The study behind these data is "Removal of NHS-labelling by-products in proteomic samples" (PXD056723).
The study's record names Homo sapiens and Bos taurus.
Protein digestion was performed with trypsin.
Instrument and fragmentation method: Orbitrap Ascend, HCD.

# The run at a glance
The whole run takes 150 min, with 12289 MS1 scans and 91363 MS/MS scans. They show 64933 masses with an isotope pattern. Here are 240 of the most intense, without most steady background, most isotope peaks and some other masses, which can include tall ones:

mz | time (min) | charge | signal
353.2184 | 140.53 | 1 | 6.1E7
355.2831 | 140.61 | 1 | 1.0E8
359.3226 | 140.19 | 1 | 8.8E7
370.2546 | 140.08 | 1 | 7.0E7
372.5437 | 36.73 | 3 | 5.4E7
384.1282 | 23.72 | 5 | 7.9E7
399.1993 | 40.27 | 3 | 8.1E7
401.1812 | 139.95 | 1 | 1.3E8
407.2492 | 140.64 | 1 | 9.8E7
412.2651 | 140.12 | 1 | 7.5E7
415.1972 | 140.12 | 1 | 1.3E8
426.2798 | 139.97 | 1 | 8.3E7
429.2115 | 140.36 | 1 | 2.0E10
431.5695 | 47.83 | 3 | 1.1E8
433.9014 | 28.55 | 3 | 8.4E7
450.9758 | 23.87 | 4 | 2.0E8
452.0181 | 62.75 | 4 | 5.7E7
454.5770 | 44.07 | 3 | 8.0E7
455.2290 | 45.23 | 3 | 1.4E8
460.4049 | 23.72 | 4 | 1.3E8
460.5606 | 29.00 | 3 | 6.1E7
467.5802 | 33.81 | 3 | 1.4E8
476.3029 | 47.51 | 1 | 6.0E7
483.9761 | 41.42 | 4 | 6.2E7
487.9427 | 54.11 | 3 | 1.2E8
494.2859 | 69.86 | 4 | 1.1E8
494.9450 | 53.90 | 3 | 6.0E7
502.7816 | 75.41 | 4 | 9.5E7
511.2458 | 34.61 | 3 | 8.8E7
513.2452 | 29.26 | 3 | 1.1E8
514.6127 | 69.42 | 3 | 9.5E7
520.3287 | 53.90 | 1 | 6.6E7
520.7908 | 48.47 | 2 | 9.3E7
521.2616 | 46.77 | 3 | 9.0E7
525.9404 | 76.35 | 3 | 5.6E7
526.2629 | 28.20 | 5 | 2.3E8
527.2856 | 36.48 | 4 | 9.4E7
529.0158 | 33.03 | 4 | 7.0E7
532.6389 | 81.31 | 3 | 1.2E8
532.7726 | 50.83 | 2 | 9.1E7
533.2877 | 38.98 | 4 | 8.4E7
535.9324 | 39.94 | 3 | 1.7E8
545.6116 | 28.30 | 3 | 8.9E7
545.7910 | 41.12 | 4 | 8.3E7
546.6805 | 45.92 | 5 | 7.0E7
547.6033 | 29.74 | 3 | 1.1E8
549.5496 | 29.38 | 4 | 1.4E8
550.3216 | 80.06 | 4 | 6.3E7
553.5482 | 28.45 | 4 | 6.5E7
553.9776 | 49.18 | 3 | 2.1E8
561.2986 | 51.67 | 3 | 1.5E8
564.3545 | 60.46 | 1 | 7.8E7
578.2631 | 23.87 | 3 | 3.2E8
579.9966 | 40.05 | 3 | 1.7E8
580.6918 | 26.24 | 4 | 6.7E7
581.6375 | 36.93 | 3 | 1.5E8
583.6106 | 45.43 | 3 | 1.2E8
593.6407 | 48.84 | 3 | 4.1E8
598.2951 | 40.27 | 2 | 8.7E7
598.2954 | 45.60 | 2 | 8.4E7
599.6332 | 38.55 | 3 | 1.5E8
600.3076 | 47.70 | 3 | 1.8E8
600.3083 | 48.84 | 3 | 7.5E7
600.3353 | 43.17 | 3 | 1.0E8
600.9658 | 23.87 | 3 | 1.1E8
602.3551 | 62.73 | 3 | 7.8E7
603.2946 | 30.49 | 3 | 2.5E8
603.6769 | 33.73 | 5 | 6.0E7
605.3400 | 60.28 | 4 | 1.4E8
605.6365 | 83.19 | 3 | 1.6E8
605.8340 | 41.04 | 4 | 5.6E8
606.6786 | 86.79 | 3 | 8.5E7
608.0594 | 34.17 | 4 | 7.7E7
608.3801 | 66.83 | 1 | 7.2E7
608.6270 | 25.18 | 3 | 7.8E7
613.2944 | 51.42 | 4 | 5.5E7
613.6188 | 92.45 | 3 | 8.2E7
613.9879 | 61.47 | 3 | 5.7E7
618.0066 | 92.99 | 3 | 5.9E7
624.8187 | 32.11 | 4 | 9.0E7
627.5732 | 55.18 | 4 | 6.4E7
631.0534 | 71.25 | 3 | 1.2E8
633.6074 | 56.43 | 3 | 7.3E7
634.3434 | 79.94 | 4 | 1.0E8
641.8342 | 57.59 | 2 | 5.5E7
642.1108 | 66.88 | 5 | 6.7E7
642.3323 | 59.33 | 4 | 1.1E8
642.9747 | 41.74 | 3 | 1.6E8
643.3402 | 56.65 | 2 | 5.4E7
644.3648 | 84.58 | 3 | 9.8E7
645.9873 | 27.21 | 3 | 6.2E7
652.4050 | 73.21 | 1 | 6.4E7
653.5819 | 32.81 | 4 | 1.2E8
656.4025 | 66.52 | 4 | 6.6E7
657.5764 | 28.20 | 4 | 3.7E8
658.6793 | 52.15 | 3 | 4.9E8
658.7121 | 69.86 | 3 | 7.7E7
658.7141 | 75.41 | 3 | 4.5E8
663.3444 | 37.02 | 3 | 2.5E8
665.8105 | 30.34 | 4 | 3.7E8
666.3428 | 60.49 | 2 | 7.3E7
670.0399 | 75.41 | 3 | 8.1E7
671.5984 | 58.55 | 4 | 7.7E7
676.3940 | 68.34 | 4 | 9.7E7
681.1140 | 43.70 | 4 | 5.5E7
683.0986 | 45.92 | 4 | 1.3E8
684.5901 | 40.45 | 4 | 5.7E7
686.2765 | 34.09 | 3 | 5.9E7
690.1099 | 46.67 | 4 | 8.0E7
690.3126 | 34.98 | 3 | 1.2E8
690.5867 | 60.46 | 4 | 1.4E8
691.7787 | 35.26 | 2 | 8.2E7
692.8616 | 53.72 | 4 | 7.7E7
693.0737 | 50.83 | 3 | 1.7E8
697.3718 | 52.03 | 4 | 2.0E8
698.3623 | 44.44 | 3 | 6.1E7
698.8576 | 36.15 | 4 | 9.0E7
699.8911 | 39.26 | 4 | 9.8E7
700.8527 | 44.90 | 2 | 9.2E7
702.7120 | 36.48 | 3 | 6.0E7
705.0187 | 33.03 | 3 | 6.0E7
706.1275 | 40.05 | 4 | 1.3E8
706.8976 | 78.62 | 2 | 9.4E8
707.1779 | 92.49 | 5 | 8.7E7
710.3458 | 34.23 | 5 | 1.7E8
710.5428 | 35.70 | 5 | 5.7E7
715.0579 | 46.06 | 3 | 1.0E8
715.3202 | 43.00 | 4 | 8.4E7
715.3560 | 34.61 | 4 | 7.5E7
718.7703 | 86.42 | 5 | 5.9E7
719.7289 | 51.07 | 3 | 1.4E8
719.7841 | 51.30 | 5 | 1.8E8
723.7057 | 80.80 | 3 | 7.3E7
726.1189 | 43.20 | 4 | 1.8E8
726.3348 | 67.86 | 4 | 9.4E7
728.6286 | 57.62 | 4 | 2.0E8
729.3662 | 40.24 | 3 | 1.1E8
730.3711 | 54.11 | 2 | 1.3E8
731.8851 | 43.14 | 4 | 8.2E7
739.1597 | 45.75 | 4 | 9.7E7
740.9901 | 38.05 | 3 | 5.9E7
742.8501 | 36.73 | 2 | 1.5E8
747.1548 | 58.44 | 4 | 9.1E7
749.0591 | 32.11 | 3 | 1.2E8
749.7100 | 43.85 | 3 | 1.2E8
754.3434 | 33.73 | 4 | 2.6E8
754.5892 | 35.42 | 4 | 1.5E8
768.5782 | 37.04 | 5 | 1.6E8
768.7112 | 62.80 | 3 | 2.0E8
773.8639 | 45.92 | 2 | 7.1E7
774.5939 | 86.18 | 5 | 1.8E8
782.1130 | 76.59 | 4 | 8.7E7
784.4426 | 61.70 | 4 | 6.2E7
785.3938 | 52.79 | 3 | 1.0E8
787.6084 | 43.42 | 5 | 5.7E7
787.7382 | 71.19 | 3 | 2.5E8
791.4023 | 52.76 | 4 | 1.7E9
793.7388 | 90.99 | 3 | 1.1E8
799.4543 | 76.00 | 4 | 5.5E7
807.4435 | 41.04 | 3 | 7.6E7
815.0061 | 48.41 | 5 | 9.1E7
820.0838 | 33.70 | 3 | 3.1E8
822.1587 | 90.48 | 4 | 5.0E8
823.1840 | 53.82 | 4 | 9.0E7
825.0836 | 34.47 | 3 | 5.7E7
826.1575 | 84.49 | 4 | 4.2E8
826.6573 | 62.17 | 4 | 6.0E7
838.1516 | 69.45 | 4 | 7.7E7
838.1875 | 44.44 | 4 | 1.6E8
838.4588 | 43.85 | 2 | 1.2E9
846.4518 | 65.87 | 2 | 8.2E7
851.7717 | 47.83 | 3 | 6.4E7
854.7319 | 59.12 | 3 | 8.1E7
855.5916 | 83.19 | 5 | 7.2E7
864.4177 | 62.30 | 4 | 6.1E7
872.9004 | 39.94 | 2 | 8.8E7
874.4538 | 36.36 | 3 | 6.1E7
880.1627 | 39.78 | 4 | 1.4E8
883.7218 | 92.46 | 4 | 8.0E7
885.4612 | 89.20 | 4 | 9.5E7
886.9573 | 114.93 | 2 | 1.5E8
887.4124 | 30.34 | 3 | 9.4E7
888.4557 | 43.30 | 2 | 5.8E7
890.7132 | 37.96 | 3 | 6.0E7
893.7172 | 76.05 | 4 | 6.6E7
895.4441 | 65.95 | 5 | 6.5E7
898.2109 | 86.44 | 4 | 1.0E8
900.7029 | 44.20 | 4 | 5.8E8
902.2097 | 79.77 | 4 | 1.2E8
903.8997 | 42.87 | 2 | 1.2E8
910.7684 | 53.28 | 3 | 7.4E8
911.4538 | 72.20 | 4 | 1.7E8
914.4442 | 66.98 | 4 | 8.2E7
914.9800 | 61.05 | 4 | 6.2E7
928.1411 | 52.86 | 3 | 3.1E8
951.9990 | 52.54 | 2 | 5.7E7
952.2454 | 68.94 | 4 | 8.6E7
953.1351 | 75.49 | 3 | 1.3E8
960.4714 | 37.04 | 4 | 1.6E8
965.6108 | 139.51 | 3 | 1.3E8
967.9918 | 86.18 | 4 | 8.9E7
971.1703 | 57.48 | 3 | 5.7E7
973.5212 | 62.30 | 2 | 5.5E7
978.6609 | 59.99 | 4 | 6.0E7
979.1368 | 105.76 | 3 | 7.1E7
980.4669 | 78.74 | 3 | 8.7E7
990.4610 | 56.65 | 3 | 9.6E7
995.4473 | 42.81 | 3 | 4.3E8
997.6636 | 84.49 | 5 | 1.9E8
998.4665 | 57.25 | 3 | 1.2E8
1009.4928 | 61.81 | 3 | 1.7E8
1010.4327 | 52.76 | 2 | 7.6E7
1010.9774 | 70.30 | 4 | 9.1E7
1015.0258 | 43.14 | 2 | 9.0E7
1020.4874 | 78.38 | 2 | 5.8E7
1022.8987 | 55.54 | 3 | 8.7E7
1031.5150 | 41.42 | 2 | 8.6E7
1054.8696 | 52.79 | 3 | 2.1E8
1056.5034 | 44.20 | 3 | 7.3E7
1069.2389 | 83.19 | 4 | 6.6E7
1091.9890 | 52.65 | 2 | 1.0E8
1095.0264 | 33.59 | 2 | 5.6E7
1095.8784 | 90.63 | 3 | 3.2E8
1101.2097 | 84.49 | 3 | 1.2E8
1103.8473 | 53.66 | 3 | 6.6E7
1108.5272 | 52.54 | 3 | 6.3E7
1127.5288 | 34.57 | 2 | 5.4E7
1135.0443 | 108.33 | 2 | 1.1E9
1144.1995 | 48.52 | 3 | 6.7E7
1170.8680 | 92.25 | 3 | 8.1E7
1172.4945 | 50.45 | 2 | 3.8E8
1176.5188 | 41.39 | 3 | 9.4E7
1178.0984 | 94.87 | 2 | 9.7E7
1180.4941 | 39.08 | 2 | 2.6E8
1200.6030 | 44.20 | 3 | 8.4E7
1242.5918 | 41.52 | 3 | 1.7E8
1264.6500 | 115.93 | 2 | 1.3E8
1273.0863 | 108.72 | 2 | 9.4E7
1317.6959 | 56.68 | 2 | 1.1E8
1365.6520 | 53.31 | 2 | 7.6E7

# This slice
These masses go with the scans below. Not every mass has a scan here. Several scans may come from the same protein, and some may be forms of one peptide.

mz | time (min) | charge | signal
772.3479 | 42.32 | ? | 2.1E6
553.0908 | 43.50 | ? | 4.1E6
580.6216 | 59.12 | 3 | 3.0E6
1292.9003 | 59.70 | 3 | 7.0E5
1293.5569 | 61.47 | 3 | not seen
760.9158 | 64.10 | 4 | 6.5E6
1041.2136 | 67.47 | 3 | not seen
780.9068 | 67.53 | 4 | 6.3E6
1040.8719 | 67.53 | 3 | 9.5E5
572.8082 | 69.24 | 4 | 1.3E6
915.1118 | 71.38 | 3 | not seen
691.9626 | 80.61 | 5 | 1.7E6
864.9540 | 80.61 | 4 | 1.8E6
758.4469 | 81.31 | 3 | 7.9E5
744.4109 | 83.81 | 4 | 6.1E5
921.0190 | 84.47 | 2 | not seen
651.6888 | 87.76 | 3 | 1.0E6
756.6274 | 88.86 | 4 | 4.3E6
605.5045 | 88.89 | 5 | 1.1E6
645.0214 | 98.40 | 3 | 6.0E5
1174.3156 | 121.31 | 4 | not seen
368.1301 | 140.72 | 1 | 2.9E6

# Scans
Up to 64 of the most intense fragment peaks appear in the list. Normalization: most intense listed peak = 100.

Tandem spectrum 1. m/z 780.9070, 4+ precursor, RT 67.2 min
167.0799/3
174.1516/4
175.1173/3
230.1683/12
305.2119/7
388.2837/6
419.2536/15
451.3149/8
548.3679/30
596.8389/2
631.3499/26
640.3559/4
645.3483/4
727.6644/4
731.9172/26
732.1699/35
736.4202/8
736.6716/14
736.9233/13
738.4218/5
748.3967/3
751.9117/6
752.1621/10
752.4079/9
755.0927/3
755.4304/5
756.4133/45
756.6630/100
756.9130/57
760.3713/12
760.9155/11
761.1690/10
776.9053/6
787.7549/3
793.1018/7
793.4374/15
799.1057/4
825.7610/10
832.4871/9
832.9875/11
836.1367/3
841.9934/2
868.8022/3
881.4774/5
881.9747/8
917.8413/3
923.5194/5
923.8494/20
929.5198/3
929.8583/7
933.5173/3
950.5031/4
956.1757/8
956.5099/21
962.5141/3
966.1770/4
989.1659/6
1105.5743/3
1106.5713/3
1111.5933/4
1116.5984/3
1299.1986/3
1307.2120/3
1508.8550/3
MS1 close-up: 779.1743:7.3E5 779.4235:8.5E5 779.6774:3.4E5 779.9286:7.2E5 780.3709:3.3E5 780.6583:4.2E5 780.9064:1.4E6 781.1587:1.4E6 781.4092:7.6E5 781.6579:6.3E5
Peaks accounted for: intact tag (305.21), b1 (419.25), y1 (451.31), y2 (548.37), b5^2+ (596.84), b6-H3PO4^2+ (631.35), b3 (645.35), precursor-H3PO4^4+ (756.41), precursor-H3PO4^4+ iso1 (756.66), precursor-H3PO4^4+ iso2 (756.91), b4 (760.37), y15^3+ (787.75), y13-H3PO4^2+ (832.49), y13-H3PO4^2+ iso1 (832.99), y13^2+ (881.48), y13^2+ iso1 (881.97)
Candidate: (tmtpro)-NPEDK(tmtpro)S(ph)PQLSLS(ph)PRPASPK(tmtpro), 35% / (tmtpro)-NPEDK(tmtpro)S(ph)PQLSLSPRPAS(ph)PK(tmtpro), 35% / (tmtpro)-NPEDK(tmtpro)S(ph)PQLS(ph)LSPRPASPK(tmtpro), 20%
Positional isomers that this scan does not fully resolve.

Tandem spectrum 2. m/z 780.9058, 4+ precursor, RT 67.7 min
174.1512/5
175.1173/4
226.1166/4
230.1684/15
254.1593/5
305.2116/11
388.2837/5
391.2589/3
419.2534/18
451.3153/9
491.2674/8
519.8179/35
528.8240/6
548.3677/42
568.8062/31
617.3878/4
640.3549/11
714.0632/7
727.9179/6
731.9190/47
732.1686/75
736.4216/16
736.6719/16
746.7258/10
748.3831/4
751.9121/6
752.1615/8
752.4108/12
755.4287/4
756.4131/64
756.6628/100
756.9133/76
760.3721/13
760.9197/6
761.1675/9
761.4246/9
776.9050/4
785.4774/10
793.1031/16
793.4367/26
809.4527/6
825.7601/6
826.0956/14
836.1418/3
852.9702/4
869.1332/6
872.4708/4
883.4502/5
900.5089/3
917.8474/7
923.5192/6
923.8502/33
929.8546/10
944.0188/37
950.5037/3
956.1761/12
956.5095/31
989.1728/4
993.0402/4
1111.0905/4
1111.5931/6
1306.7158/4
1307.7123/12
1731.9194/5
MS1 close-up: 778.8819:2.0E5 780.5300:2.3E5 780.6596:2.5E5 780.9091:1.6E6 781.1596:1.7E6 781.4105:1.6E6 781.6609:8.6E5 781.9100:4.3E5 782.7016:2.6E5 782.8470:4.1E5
Peaks accounted for: intact tag (305.21), a1 (391.26), b1 (419.25), y1 (451.32), y7-H3PO4^2+ (519.82), y2 (548.37), y7^2+ (568.81), y3-H3PO4 (617.39), b6^2+ (640.35), b14^3+ (746.73), precursor-H3PO4^4+ (756.41), precursor-H3PO4^4+ iso1 (756.66), precursor-H3PO4^4+ iso2 (756.91), b4 (760.37), y5-H3PO4 (785.48), b9^2+ (809.45), y16^3+ (826.10), b10^2+ (852.97), y13-H3PO4^2+ (872.47), y5 (883.45), b11-H2O^2+ (900.51), b12-H3PO4^2+ (944.02)
Candidate: (tmtpro)-NPEDK(tmtpro)SPQLSLS(ph)PRPAS(ph)PK(tmtpro), 98%

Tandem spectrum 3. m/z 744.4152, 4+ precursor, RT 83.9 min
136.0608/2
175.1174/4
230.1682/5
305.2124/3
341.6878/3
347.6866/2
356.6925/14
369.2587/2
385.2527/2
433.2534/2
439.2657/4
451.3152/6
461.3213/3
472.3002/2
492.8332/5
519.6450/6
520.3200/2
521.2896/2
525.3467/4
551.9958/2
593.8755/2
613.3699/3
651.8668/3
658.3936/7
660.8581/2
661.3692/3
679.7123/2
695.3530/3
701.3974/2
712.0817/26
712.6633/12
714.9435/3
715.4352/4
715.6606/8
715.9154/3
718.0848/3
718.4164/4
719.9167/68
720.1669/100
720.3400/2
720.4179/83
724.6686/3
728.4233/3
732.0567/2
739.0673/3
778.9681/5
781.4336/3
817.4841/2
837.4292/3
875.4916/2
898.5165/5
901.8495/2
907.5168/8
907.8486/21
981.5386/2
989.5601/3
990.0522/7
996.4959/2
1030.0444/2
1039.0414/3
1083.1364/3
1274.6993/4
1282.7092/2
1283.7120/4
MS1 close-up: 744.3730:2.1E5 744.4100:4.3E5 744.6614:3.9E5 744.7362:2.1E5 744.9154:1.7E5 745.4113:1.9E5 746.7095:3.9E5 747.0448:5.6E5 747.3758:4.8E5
Peaks accounted for: y1 (175.12), intact tag (305.21), y6-H3PO4^2+ (356.69), b1^2+ (369.26), b7^3+ (439.27), b3^2+ (461.32), b9^3+ (519.65), b5^2+ (525.35), b10^3+ (552.00), b6^2+ (593.88), b12^3+ (613.37), b7^2+ (658.39), y12-H3PO4^2+ (660.86), b8^2+ (714.94), precursor-H3PO4^4+ (719.92), precursor-H3PO4^4+ iso1 (720.17), precursor-H3PO4^4+ iso2 (720.42), b9^2+ (778.97), y14-H3PO4^2+ (781.43), b15^2+ (1083.14)
Candidate: (tmtpro)-K(tmtpro)LAAGHELQPLAIVDQRPSS(ph)R, 50% / (tmtpro)-K(tmtpro)LAAGHELQPLAIVDQRPS(ph)SR, 45%
Positional isomers that this scan does not fully resolve.

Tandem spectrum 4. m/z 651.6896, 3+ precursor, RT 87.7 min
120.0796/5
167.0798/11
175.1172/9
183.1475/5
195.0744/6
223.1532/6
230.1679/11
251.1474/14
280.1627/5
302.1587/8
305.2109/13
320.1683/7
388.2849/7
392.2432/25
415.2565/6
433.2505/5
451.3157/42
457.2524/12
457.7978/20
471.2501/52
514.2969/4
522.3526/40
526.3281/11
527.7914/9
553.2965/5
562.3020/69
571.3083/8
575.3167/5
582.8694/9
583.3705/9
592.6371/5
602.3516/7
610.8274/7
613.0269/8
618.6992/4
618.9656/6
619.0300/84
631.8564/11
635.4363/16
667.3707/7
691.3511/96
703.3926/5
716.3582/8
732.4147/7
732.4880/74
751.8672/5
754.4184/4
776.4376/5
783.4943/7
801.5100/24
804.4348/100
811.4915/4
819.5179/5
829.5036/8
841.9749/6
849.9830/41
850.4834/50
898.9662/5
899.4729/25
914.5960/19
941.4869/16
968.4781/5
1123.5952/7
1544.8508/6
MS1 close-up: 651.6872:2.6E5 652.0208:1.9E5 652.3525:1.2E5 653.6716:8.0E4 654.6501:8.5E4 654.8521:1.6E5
Peaks accounted for: LH-CO internal (223.15), LH internal (251.15), intact tag (305.21), b1 (392.24), y1 (451.32), y6-H3PO4^2+ (457.80), b6^2+ (471.25), y2 (522.35), y7-H3PO4^2+ (526.33), b7^2+ (527.79), b8-H3PO4^2+ (562.30), y7^2+ (575.32), y8-H3PO4^2+ (582.87), y8-H3PO4^2+ iso1 (583.37), b9-H3PO4^2+ (610.83), precursor-H3PO4^3+ (619.03), y8^2+ (631.86), y3 (635.44), b10-H3PO4^2+ (667.37), b4 (691.35), b10^2+ (716.36), y4 (732.49), a5 (776.44), y5-H3PO4 (801.51), b5 (804.43), y6-H3PO4 (914.60), b6 (941.49), b8-H3PO4 (1123.60)
Candidate: (tmtpro)-SPSDLHIS(ph)PLAK(tmtpro), 99%

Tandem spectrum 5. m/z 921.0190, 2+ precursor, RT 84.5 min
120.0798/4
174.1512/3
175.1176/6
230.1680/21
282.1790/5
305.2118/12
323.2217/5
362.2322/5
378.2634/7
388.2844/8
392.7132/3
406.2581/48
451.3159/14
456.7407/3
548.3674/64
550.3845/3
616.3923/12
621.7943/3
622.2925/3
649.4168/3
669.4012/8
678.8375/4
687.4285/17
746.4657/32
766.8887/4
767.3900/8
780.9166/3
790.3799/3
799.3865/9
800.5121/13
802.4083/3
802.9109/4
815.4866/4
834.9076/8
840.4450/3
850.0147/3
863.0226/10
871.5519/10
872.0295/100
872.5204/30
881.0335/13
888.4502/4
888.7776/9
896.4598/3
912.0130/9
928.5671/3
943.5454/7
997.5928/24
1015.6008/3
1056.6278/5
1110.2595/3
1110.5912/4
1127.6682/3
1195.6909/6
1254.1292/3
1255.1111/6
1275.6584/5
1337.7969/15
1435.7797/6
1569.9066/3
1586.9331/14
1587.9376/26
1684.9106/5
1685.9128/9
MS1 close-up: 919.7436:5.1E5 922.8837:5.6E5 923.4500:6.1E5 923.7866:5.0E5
Peaks accounted for: PLA internal (282.18), intact tag (305.21), a1 (378.26), b1 (406.26), y1 (451.32), y2 (548.37), b3 (616.39), y3 (649.42), y11-H3PO4^2+ (669.40), b4 (687.43), y4 (746.47), b5 (800.51), y5-H3PO4 (815.49), b6 (871.55), precursor-H3PO4^2+ (872.03), precursor-H2O^2+ (912.01), b7 (928.57), y7-H3PO4 (943.55), b8-H3PO4 (997.59), y8-H3PO4 (1056.63), y9-H3PO4 (1127.67), b10-H3PO4 (1195.69), b10-H2O (1275.66), y11-H3PO4 (1337.80), y11 (1435.78)
Candidate: (tmtpro)-TPLALAGS(ph)PTPK(tmtpro), 99%

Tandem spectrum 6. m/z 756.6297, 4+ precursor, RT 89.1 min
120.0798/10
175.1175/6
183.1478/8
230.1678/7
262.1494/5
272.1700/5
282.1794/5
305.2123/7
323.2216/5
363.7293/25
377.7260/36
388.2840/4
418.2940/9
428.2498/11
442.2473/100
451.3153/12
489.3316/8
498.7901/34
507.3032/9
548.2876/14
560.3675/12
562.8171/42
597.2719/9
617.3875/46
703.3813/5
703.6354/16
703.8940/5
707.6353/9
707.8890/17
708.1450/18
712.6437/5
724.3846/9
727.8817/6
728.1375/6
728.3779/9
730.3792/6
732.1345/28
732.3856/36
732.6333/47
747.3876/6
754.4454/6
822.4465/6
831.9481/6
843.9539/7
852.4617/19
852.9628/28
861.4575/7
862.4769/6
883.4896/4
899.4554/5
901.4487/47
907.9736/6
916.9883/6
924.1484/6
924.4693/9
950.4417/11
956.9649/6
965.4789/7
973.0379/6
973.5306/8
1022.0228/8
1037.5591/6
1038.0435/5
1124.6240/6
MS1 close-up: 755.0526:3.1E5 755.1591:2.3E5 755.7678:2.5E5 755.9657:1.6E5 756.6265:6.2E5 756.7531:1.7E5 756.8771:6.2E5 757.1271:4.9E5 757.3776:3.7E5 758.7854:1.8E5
Peaks accounted for: y1 (175.12), y2 (262.15), PLA internal (282.18), intact tag (305.21), b5^2+ (377.73), b1 (418.29), b6^2+ (442.25), b2 (489.33), b7^2+ (498.79), b3 (560.37), b8^2+ (562.82), y10-H3PO4^2+ (597.27), b4 (617.39), precursor-H3PO4^4+ (732.13), precursor-H3PO4^4+ iso1 (732.39), precursor-H3PO4^4+ iso2 (732.63), b5 (754.45), b6 (883.49), y16-H3PO4^2+ (901.45), y16^2+ (950.44), y17-H3PO4^2+ (965.48), y18-H3PO4^2+ (1022.02), b8 (1124.62)
Candidate: (tmtpro)-LAAGHELQPLAIVDQRPSS(ph)RAS(ph)SR, 25% / (tmtpro)-LAAGHELQPLAIVDQRPS(ph)SRAS(ph)SR, 25% / (tmtpro)-LAAGHELQPLAIVDQRPS(ph)S(ph)RASSR, 20% / (tmtpro)-LAAGHELQPLAIVDQRPSSRAS(ph)S(ph)R, 5%
Positional isomers that this scan does not fully resolve.

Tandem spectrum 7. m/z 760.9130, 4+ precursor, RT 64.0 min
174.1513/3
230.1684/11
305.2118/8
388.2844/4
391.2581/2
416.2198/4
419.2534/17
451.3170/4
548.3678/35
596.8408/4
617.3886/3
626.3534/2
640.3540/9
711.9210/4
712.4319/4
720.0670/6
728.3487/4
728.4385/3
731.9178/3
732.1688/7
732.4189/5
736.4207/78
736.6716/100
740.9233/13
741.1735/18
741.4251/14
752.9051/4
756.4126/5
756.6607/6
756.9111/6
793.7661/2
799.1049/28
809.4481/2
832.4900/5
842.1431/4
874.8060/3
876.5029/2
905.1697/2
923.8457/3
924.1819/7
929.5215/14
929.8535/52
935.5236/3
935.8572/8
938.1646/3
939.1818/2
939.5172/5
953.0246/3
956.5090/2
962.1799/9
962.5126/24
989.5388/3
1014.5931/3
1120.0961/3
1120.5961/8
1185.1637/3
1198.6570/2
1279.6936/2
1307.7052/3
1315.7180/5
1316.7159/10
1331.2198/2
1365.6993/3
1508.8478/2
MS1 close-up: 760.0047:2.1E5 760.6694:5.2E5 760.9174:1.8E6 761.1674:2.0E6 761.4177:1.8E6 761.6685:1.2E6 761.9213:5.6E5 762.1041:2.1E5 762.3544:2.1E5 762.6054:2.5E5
Compared with scan 2, the neutral mass is about 79.97 Da lighter. Shared peaks include scan 2's b1, b6^2+, b9^2+, y1 and y2. Shifted by that mass, divided by the ion's charge: that scan's b14^3+ to 720.07.
Peaks accounted for: intact tag (305.21), a1 (391.26), b1 (419.25), y1 (451.32), y2 (548.37), b5^2+ (596.84), y3-H3PO4 (617.39), b6^2+ (640.35), b14^3+ (720.07), DK(tmtpro)SP internal (732.42), precursor-H3PO4^4+ (736.42), precursor-H3PO4^4+ iso1 (736.67), b8^2+ (752.91), precursor-H2O^4+ (756.41), precursor-NH3^4+ (756.66), precursor-NH3^4+ iso1 (756.91), b9^2+ (809.45), y13-H3PO4^2+ (832.49), y18^3+ (874.81), b12^2+ (953.02), y16^2+ (1198.66), b6 (1279.69)
Candidate: (tmtpro)-NPEDK(tmtpro)SPQLSLSPRPAS(ph)PK(tmtpro), 85% / (tmtpro)-NPEDK(tmtpro)SPQLSLS(ph)PRPASPK(tmtpro), 10%
Positional isomers that this scan does not fully resolve.

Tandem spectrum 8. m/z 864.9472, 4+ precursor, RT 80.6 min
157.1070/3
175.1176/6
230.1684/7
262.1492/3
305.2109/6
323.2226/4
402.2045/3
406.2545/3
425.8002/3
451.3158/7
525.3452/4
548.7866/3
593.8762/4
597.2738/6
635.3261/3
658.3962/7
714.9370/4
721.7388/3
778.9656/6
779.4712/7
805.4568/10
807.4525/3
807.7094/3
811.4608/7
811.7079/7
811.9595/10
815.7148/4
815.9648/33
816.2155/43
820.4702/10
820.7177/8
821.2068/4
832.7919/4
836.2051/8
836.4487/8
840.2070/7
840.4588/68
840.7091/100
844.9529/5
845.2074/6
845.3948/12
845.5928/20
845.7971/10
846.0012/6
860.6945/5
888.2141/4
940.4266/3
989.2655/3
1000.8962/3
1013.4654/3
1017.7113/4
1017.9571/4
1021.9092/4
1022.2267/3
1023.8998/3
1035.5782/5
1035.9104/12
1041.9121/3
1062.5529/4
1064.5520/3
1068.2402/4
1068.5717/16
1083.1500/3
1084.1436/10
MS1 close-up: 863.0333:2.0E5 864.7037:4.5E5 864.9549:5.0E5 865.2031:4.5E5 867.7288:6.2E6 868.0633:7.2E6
Peaks accounted for: y1-H2O (157.11), y1 (175.12), y2 (262.15), intact tag (305.21), y4-H3PO4 (402.20), b2^2+ (425.80), b5^2+ (525.35), b6^2+ (593.88), y10-H3PO4^2+ (597.27), b7^2+ (658.40), b8^2+ (714.94), b9^2+ (778.97), b9^2+ iso1 (779.47), precursor-H3PO4^4+ (840.21), precursor-H3PO4^4+ iso1 (840.46), precursor-H3PO4^4+ iso2 (840.71), b15^2+ (1083.15)
Candidate: (tmtpro)-K(tmtpro)LAAGHELQPLAIVDQRPSS(ph)RAS(ph)SR isolated at M+1, 30% / (tmtpro)-K(tmtpro)LAAGHELQPLAIVDQRPS(ph)SRAS(ph)SR isolated at M+1, 30% / (tmtpro)-K(tmtpro)LAAGHELQPLAIVDQRPS(ph)S(ph)RASSR isolated at M+1, 10% / (tmtpro)-K(tmtpro)LAAGHELQPLAIVDQRPSS(ph)RASS(ph)R isolated at M+1, 5%
Positional isomers that this scan does not fully resolve.

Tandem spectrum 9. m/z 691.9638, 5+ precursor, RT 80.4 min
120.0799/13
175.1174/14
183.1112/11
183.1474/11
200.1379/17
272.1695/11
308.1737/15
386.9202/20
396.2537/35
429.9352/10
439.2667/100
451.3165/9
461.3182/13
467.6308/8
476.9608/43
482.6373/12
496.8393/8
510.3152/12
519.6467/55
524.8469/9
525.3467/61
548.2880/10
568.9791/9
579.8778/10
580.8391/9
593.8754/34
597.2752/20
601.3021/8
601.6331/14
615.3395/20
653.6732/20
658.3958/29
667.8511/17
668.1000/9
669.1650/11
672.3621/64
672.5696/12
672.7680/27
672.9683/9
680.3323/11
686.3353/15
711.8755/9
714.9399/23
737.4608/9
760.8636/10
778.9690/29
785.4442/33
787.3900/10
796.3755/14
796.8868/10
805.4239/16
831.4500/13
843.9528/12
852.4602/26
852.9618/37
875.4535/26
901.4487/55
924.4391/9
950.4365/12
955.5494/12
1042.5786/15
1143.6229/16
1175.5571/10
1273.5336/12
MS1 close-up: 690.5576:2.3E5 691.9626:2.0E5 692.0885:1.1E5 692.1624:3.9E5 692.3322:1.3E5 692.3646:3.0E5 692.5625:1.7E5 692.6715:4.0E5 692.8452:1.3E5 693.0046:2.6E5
Peaks accounted for: y1 (175.12), b6^3+ (396.25), b7^3+ (439.27), b3^2+ (461.32), b8^3+ (476.96), b4^2+ (496.84), b9^3+ (519.65), b5^2+ (525.35), b6^2+ (593.88), y10-H3PO4^2+ (597.28), b7^2+ (658.40), precursor-H3PO4^5+ (672.36), b8^2+ (714.94), y13-H3PO4^2+ (760.86), b9^2+ (778.97), y14-H3PO4^2+ (796.38), y16-H3PO4^2+ (901.45), y16^2+ (950.44)
Candidate: (tmtpro)-K(tmtpro)LAAGHELQPLAIVDQRPSS(ph)RASS(ph)R, 20% / (tmtpro)-K(tmtpro)LAAGHELQPLAIVDQRPS(ph)SRASS(ph)R, 15% / (tmtpro)-K(tmtpro)LAAGHELQPLAIVDQRPS(ph)S(ph)RASSR, 15% / (tmtpro)-K(tmtpro)LAAGHELQPLAIVDQRPSSRAS(ph)S(ph)R, 15%
Positional isomers that this scan does not fully resolve.

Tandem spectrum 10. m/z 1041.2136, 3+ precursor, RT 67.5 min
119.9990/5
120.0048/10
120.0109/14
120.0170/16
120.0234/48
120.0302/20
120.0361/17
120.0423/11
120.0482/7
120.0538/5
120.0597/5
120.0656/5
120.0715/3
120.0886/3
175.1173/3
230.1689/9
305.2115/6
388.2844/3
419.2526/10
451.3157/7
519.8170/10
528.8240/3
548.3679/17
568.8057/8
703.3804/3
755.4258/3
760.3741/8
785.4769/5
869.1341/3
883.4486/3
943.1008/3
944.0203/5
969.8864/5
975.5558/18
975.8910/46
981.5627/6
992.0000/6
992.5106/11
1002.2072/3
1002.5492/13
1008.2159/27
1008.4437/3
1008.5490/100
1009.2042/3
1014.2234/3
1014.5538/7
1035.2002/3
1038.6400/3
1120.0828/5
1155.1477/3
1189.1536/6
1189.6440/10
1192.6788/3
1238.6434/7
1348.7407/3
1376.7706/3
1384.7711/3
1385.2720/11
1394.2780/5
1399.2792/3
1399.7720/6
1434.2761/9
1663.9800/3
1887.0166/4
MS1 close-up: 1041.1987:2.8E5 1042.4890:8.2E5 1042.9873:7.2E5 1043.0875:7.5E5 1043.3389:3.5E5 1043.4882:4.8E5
Peaks accounted for: intact tag (305.21), b1 (419.25), y1 (451.32), y7-H3PO4^2+ (519.82), y2 (548.37), y7^2+ (568.81), y10-H3PO4^2+ (703.38), b4 (760.37), y5-H3PO4 (785.48), y5 (883.45), b12-H3PO4^2+ (944.02), precursor-H3PO4^3+ (1008.22), precursor-H3PO4^3+ iso1 (1008.55), precursor-NH3^3+ (1035.20), y7-H3PO4 (1038.64), y16-H3PO4^2+ (1189.64), b5 (1192.68), y16^2+ (1238.64), b7 (1376.77), b12-H3PO4 (1887.02)
Candidate: (tmtpro)-NPEDK(tmtpro)SPQLSLS(ph)PRPAS(ph)PK(tmtpro) isolated at M+1, 70% / (tmtpro)-NPEDK(tmtpro)S(ph)PQLSLSPRPAS(ph)PK(tmtpro) isolated at M+1, 15% / (tmtpro)-NPEDK(tmtpro)SPQLS(ph)LSPRPAS(ph)PK(tmtpro) isolated at M+1, 5%
Positional isomers that this scan does not fully resolve.

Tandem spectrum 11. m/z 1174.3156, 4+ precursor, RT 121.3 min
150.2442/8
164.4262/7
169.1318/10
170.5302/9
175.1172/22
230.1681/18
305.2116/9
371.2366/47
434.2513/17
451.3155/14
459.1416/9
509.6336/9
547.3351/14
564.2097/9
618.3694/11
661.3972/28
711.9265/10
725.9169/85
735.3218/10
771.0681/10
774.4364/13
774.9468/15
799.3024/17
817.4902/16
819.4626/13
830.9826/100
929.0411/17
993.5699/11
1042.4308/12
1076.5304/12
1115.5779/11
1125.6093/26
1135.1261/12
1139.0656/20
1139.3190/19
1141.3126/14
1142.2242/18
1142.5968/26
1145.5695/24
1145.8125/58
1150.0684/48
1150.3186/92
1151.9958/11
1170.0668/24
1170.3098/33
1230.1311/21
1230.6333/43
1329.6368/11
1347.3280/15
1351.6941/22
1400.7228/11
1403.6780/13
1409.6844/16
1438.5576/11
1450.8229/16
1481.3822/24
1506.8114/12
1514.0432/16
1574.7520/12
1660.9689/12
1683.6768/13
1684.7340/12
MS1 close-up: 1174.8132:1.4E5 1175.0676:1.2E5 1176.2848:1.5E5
Peaks accounted for: y1 (175.12), intact tag (305.21), y3 (371.24), b1 (434.25), b2 (547.34), b3 (618.37), b7^2+ (661.40), b8^2+ (725.92), y13-H3PO4^2+ (735.32), b9^2+ (774.44), b10^2+ (830.98), b12^2+ (929.04), b13^2+ (993.57), precursor-NH3^4+ (1170.07), precursor-NH3^4+ iso1 (1170.31), b17^2+ (1230.13), b17^2+ iso1 (1230.63), b20^2+ (1400.72), y12 (1438.56), b8 (1450.82), b22^2+ (1506.81), b10 (1660.97)
Candidate: (tmtpro)-ELAEAAK(tmtpro)EPLPVEQDDDIEVIVDETSDHTEETS(ph)PVR, 70% / (tmtpro)-ELAEAAK(tmtpro)EPLPVEQDDDIEVIVDETSDHTEET(ph)SPVR, 10% / (tmtpro)-ELAEAAK(tmtpro)EPLPVEQDDDIEVIVDETS(ph)DHTEETSPVR, 5%
Positional isomers that this scan does not fully resolve.

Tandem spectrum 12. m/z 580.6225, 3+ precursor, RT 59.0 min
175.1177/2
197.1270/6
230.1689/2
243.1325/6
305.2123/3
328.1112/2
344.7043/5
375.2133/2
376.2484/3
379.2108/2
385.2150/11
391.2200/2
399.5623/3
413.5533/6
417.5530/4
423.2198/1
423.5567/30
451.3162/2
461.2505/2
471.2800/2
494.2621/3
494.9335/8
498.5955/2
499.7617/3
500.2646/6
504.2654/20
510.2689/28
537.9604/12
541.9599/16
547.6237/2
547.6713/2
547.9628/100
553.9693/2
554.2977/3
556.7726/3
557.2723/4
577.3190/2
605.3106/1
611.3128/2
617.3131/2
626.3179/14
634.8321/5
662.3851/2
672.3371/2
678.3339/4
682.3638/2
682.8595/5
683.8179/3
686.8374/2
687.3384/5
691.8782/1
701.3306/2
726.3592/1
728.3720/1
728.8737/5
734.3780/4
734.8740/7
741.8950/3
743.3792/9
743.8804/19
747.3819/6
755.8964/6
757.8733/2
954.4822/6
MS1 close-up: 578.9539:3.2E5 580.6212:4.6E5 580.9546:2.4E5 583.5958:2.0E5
Peaks accounted for: y2-H2O (243.13), intact tag (305.21), PDD internal (328.11), b4-H3PO4^2+ (344.70), b1 (376.25), b6-H3PO4^2+ (471.28), precursor-H3PO4^3+ (547.96), b8-H3PO4^2+ (577.32), b9-H3PO4^2+ (634.83), b9^2+ (683.82), y6 (701.33), b11-H3PO4^2+ (755.90), y8 (954.48)
Candidate: (tmtpro)-AS(ph)SRPRPDDLEI, 55% / (tmtpro)-ASS(ph)RPRPDDLEI, 40%
Positional isomers that this scan does not fully resolve.

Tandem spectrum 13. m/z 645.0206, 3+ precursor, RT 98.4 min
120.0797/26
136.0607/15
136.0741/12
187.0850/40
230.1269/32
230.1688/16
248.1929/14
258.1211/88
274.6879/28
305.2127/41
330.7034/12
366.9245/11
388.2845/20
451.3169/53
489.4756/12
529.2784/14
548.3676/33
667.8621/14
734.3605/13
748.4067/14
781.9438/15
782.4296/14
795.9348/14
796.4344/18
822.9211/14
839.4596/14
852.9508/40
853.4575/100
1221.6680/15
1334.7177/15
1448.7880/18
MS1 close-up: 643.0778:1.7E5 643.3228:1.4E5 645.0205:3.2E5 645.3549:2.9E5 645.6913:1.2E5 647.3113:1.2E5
Peaks accounted for: no assignments
Candidate: unassigned

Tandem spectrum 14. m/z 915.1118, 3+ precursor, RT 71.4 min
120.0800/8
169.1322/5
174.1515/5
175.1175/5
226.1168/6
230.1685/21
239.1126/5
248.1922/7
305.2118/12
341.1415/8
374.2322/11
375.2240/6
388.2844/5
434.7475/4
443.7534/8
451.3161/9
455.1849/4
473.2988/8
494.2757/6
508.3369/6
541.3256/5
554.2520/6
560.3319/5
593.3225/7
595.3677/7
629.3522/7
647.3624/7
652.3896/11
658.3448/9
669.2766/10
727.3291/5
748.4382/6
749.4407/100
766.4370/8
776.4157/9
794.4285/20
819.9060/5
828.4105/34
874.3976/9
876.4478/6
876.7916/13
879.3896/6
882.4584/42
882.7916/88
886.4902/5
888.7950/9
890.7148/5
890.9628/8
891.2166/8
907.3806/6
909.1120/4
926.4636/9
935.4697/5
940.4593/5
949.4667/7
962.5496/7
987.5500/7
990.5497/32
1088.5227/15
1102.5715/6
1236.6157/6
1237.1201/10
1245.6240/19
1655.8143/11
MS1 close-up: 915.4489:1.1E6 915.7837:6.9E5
Peaks accounted for: immonium F (120.08), PQ internal (226.12), TH internal (239.11), intact tag (305.21), PQD internal (341.14), y5^2+ (375.22), y6-H2O^2+ (434.75), y6^2+ (443.75), y1 (451.32), PQDN internal (455.18), b2-H3PO4 (473.30), y7^2+ (494.28), y2 (508.34), PQDNV internal (554.25), b3-H3PO4 (560.33), y3 (595.37), b4-H3PO4 (647.36), y4 (652.39), y10^2+ (658.34), PQDNVD internal (669.28), b4-H2O (727.33), y5 (749.44), b5-H3PO4 (794.43), y13-NH3^2+ (819.91), y13^2+ (828.41), b5-H2O (874.40), precursor-H3PO4^3+ (882.46), precursor-H3PO4^3+ iso1 (882.79), y6 (886.49), precursor-H2O^3+ (909.11), y15^2+ (926.46), y7 (987.55), b7-H3PO4 (990.55), b7 (1088.52), y8 (1102.57), y13 (1655.81)
Candidate: (tmtpro)-S(ph)VSSFPVPQDNVDTHPGSGK(tmtpro), 85% / (tmtpro)-SVS(ph)SFPVPQDNVDTHPGSGK(tmtpro), 10%
Positional isomers that this scan does not fully resolve.

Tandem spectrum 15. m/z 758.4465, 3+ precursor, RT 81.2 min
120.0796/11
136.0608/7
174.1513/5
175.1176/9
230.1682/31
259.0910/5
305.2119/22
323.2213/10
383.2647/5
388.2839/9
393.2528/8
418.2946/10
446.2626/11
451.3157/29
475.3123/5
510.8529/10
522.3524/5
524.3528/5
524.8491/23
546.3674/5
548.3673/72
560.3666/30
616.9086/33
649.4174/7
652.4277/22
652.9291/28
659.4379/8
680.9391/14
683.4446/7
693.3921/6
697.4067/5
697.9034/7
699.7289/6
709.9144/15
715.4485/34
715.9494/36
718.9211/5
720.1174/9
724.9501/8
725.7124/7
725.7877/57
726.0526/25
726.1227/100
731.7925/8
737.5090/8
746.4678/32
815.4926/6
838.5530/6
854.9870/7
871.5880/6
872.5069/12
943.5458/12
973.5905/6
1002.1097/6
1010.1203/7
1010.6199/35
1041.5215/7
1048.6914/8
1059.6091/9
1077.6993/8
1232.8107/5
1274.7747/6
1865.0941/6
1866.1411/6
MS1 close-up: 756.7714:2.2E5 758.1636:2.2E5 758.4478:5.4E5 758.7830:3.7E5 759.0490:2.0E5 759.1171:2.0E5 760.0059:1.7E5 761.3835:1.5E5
Relative to scan 5, the neutral mass is about 432.29 Da heavier. The peaks in common include that scan's y1, y2, y3 and y4. Moved by the same mass: scan 5's b1 to 838.55 (b2 here), b3 to 1048.69 (b4 here), b5 to 1232.81 (b6 here).
Peaks accounted for: intact tag (305.21), y1 (451.32), b4^2+ (524.85), y2 (548.37), b5^2+ (560.37), b6^2+ (616.91), y3 (649.42), b7^2+ (652.43), b7^2+ iso1 (652.93), b8^2+ (680.94), b9-H3PO4^2+ (715.45), b9-H3PO4^2+ iso1 (715.95), precursor-H3PO4^3+ (725.79), precursor-H3PO4^3+ iso1 (726.12), b1 (737.51), y4 (746.47), y5-H3PO4 (815.49), b2 (838.55), y6-H3PO4 (872.51), y7-H3PO4 (943.55), y7 (1041.52), b4 (1048.69), b6 (1232.81)
Candidate: (tmtpro)-K(tmtpro)TPLALAGS(ph)PTPK(tmtpro), 99%

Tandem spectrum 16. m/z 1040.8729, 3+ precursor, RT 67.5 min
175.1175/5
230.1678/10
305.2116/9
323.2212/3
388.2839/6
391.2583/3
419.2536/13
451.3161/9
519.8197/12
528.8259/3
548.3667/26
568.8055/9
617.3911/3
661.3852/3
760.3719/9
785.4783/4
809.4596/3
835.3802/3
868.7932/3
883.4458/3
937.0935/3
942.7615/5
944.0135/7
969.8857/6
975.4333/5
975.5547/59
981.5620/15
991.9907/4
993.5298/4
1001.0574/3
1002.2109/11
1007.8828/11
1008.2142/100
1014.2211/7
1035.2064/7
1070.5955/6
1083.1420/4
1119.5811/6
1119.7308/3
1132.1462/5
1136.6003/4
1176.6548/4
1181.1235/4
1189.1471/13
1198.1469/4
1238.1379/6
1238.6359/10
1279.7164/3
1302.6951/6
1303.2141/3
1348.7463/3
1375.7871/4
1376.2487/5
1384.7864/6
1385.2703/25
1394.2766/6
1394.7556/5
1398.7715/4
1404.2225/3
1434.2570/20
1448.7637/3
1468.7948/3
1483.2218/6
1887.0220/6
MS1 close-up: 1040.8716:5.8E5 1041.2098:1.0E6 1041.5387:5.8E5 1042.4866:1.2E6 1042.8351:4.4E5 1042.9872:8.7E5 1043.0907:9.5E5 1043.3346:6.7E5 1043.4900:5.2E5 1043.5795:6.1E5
Same neutral mass as scan 2, in a different charge state and at about the same time. The peaks in common include scan 2's b1, b4, y1, y2, y5 and y7^2+.
Peaks accounted for: intact tag (305.21), a1 (391.26), b1 (419.25), y1 (451.32), y7-H3PO4^2+ (519.82), y2 (548.37), y7^2+ (568.81), y3-H3PO4 (617.39), b4 (760.37), y5-H3PO4 (785.48), y5 (883.45), b12-H3PO4^2+ (944.01), precursor-H3PO4^3+ (1008.21), precursor-NH3^3+ (1035.21), b14-H3PO4^2+ (1070.60), b14^2+ (1119.58), y7 (1136.60), y15^2+ (1181.12), b17-H3PO4^2+ (1238.14), y16^2+ (1238.64), y18-H3PO4^2+ (1302.70), b12-H3PO4 (1887.02)
Candidate: (tmtpro)-NPEDK(tmtpro)SPQLSLS(ph)PRPAS(ph)PK(tmtpro), 90% / (tmtpro)-NPEDK(tmtpro)SPQLS(ph)LSPRPAS(ph)PK(tmtpro), 5%
Positional isomers that this scan does not fully resolve.

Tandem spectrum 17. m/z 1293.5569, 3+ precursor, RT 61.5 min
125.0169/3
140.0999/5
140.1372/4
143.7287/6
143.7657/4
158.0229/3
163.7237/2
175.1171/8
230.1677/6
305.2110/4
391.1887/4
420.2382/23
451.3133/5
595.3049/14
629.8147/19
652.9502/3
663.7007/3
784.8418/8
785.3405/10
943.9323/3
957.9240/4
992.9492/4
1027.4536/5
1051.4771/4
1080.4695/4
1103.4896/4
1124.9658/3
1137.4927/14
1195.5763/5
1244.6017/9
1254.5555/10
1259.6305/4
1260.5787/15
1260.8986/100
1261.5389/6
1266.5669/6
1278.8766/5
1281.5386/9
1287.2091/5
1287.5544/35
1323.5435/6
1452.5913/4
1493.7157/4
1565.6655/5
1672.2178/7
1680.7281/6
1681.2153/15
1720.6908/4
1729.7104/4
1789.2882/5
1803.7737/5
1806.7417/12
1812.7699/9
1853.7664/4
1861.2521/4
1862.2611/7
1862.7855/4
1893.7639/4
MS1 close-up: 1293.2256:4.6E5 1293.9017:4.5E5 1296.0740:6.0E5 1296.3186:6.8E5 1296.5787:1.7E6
Peaks accounted for: y1 (175.12), intact tag (305.21), y3 (391.19), b1 (420.24), b9^2+ (595.30), b10-H3PO4^2+ (629.81), b12^2+ (784.84), b12^2+ iso1 (785.34), b16^2+ (992.95), b17-H2O^2+ (1027.45), y10 (1080.47), y11 (1137.49), precursor-H3PO4^3+ (1260.58), y24^2+ (1261.54), precursor-H2O^3+ (1287.21), precursor-NH3^3+ (1287.55), y13 (1323.54), y14 (1452.59), y29^2+ (1565.67), y33-H3PO4^2+ (1680.73), y33-H2O^2+ (1720.69), y33^2+ (1729.71), y17 (1806.74), y18 (1893.76)
Candidate: (tmtpro)-N(deam)GSPSLGRDS(ph)PDTMLASPQEEGEGPSSTTESSER isolated at M+1, 90%

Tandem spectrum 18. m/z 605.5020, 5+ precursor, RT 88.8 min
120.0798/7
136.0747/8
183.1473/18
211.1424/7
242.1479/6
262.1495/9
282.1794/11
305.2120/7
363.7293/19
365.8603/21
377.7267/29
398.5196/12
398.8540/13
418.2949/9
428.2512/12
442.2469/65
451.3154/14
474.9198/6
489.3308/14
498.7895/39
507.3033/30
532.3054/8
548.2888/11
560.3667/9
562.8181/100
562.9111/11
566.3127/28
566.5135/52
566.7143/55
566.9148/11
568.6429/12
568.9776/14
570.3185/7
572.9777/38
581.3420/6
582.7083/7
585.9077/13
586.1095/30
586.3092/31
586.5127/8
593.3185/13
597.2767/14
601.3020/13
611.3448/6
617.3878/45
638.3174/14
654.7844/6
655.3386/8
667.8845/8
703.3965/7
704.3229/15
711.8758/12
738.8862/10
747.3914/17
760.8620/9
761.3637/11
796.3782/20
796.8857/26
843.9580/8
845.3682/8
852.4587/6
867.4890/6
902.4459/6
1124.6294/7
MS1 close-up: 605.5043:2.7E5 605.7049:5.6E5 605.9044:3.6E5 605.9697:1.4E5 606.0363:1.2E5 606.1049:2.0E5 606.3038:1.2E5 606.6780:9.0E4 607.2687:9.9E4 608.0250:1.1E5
Peaks accounted for: y2 (262.15), PLA internal (282.18), intact tag (305.21), b5^2+ (377.73), b1 (418.29), b6^2+ (442.25), b2 (489.33), b7^2+ (498.79), b3 (560.37), b8^2+ (562.82), precursor-H3PO4^5+ (585.91), precursor-H3PO4^5+ iso1 (586.11), precursor-H3PO4^5+ iso2 (586.31), precursor-H3PO4^5+ iso3 (586.51), y10-H3PO4^2+ (597.28), b9^2+ (611.34), b4 (617.39), y11-H3PO4^2+ (654.78), b10^2+ (667.88), b11^2+ (703.40), y12-H3PO4^2+ (704.32), y13-H3PO4^2+ (760.86), y13-H3PO4^2+ iso1 (761.36), y14-H3PO4^2+ (796.38), y14-H3PO4^2+ iso1 (796.89), y14^2+ (845.37), b8 (1124.63)
Candidate: (tmtpro)-LAAGHELQPLAIVDQRPSS(ph)RAS(ph)SR, 30% / (tmtpro)-LAAGHELQPLAIVDQRPS(ph)SRAS(ph)SR, 30% / (tmtpro)-LAAGHELQPLAIVDQRPS(ph)S(ph)RASSR, 20% / (tmtpro)-LAAGHELQPLAIVDQRPSSRAS(ph)S(ph)R, 5%
Positional isomers that this scan does not fully resolve.

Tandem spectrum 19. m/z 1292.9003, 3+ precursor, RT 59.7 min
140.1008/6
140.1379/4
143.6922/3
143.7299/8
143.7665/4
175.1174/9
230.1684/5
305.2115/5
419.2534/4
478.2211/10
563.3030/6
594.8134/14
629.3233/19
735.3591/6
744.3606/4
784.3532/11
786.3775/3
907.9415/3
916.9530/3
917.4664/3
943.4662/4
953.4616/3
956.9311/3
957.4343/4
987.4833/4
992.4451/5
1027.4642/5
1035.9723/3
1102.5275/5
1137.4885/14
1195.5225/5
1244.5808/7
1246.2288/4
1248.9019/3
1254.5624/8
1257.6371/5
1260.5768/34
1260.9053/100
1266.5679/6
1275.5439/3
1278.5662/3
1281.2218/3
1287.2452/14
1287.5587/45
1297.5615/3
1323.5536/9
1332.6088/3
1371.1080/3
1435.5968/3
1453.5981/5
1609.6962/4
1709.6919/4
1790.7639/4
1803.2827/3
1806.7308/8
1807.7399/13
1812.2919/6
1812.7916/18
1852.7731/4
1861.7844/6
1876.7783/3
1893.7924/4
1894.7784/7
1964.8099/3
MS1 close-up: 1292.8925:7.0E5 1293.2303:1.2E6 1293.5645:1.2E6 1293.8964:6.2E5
Peaks accounted for: y1 (175.12), intact tag (305.21), b1 (419.25), y4 (478.22), b3 (563.30), b9^2+ (594.81), b10-H3PO4^2+ (629.32), b12-H3PO4^2+ (735.36), b12^2+ (784.35), b15-H3PO4^2+ (907.94), b16-H3PO4^2+ (943.47), b15^2+ (956.93), b15^2+ iso1 (957.43), b16^2+ (992.45), b17-NH3^2+ (1027.46), b17^2+ (1035.97), y11 (1137.49), b10-H3PO4 (1257.64), b22-NH3^2+ (1297.56), y13 (1323.55), y16 (1709.69), y17 (1806.73), y17 iso1 (1807.74), y18-NH3 (1876.78), y18 (1893.79), y19 (1964.81)
Candidate: (tmtpro)-NGSPSLGRDS(ph)PDTMLASPQEEGEGPSSTTESSER, 90%

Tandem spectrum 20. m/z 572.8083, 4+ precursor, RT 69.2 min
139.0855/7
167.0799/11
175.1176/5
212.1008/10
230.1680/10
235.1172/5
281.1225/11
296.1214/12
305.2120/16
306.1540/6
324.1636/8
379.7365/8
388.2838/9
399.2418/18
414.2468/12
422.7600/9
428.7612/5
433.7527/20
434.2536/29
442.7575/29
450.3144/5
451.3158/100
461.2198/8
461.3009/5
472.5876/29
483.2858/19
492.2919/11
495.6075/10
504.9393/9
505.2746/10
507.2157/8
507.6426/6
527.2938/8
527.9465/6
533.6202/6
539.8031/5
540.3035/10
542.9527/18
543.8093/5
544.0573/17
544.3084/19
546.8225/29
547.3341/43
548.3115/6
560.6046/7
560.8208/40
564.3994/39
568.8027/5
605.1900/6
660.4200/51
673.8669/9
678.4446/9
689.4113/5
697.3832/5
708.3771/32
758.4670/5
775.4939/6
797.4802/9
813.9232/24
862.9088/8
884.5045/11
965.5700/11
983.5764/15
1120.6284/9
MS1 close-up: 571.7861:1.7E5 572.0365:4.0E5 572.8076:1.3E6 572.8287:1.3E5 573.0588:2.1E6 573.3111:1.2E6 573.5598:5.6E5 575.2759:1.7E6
Peaks accounted for: PN internal (212.10), HP internal (235.12), intact tag (305.21), HSV-H2O internal (306.15), HSV internal (324.16), y4-NH3^2+ (379.74), b4^2+ (399.24), y5-H3PO4^2+ (422.76), b5-H2O^2+ (433.75), b1 (434.25), b5^2+ (442.76), y1 (451.32), HSVH internal (461.22), b6-H2O^2+ (483.29), b6^2+ (492.29), b2 (547.33), precursor-H3PO4^4+ (548.31), b7^2+ (560.82), y2 (564.40), PES(ph)PN internal (605.19), b3 (660.42), b9^2+ (673.87), y3 (678.44), y10-H3PO4^2+ (697.38), b10-H3PO4^2+ (708.38), y4-NH3 (758.47), y4 (775.49), b4 (797.48), b12-H3PO4^2+ (813.92), b12^2+ (862.91), b5 (884.50), b6-H2O (965.57), b6 (983.58), b7 (1120.63)
Candidate: (tmtpro)-ELLHSVHPES(ph)PNLK(tmtpro), 99%

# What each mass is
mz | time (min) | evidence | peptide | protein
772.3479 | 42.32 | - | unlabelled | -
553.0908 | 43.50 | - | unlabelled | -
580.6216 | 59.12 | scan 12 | (tmtpro)-AS(ph)SRPRPDDLEI (site uncertain) | GJA1
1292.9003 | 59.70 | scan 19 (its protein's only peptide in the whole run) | (tmtpro)-NGSPSLGRDS(ph)PDTMLASPQEEGEGPSSTTESSER | PLEKHM2 (rests on one peptide)
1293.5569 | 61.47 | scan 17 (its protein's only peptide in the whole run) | (tmtpro)-N(deam)GSPSLGRDS(ph)PDTMLASPQEEGEGPSSTTESSER isolated at M+1 | PLEKHM2 (rests on one peptide)
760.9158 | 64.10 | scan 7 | (tmtpro)-NPEDK(tmtpro)SPQLSLSPRPAS(ph)PK(tmtpro) (site uncertain) | WIZ
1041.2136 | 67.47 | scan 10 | (tmtpro)-NPEDK(tmtpro)SPQLSLS(ph)PRPAS(ph)PK(tmtpro) isolated at M+1 (site uncertain) | WIZ
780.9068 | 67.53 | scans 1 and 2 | (tmtpro)-NPEDK(tmtpro)SPQLSLS(ph)PRPAS(ph)PK(tmtpro) | WIZ
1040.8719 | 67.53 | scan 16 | (tmtpro)-NPEDK(tmtpro)SPQLSLS(ph)PRPAS(ph)PK(tmtpro) (site uncertain) | WIZ
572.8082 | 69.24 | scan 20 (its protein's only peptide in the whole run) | (tmtpro)-ELLHSVHPES(ph)PNLK(tmtpro) | MTMR6 (rests on one peptide)
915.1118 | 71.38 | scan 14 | (tmtpro)-S(ph)VSSFPVPQDNVDTHPGSGK(tmtpro) (site uncertain) | ATG16L1
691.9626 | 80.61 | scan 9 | (tmtpro)-K(tmtpro)LAAGHELQPLAIVDQRPSS(ph)RASS(ph)R (only a guess) | GJA1, if the peptide is right
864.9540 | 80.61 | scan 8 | (tmtpro)-K(tmtpro)LAAGHELQPLAIVDQRPSS(ph)RAS(ph)SR isolated at M+1 (only a guess) | GJA1, if the peptide is right
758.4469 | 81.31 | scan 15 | (tmtpro)-K(tmtpro)TPLALAGS(ph)PTPK(tmtpro) | WIZ
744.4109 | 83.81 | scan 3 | (tmtpro)-K(tmtpro)LAAGHELQPLAIVDQRPSS(ph)R (site uncertain) | GJA1
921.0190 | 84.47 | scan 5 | (tmtpro)-TPLALAGS(ph)PTPK(tmtpro) | WIZ
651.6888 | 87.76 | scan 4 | (tmtpro)-SPSDLHIS(ph)PLAK(tmtpro) | WIZ
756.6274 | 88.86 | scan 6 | (tmtpro)-LAAGHELQPLAIVDQRPSS(ph)RAS(ph)SR (only a guess) | GJA1, if the peptide is right
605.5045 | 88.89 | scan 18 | (tmtpro)-LAAGHELQPLAIVDQRPSS(ph)RAS(ph)SR (site uncertain) | GJA1
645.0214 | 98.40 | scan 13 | unlabelled | -
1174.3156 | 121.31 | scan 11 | (tmtpro)-ELAEAAK(tmtpro)EPLPVEQDDDIEVIVDETSDHTEETS(ph)PVR (site uncertain) | ATG16L1
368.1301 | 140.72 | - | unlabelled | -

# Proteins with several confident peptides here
- Scans 1, 2, 4, 5, 7, 10, 15 and 16: 4 peptides of Protein Wiz (WIZ, O95785). These scans cover residues 988-1019 and 1127-1138 of its 1651 residues.
- Scans 3, 12 and 18: 3 peptides of Gap junction alpha-1 protein (GJA1, P17302). These scans cover residues 346-382 of its 382 residues. Scans 6, 8 and 9 may belong here too.
- Scans 11 and 14: 2 peptides of Autophagy-related protein 16-1 (ATG16L1, Q676U5). These scans cover residues 223-258 and 287-306 of its 607 residues.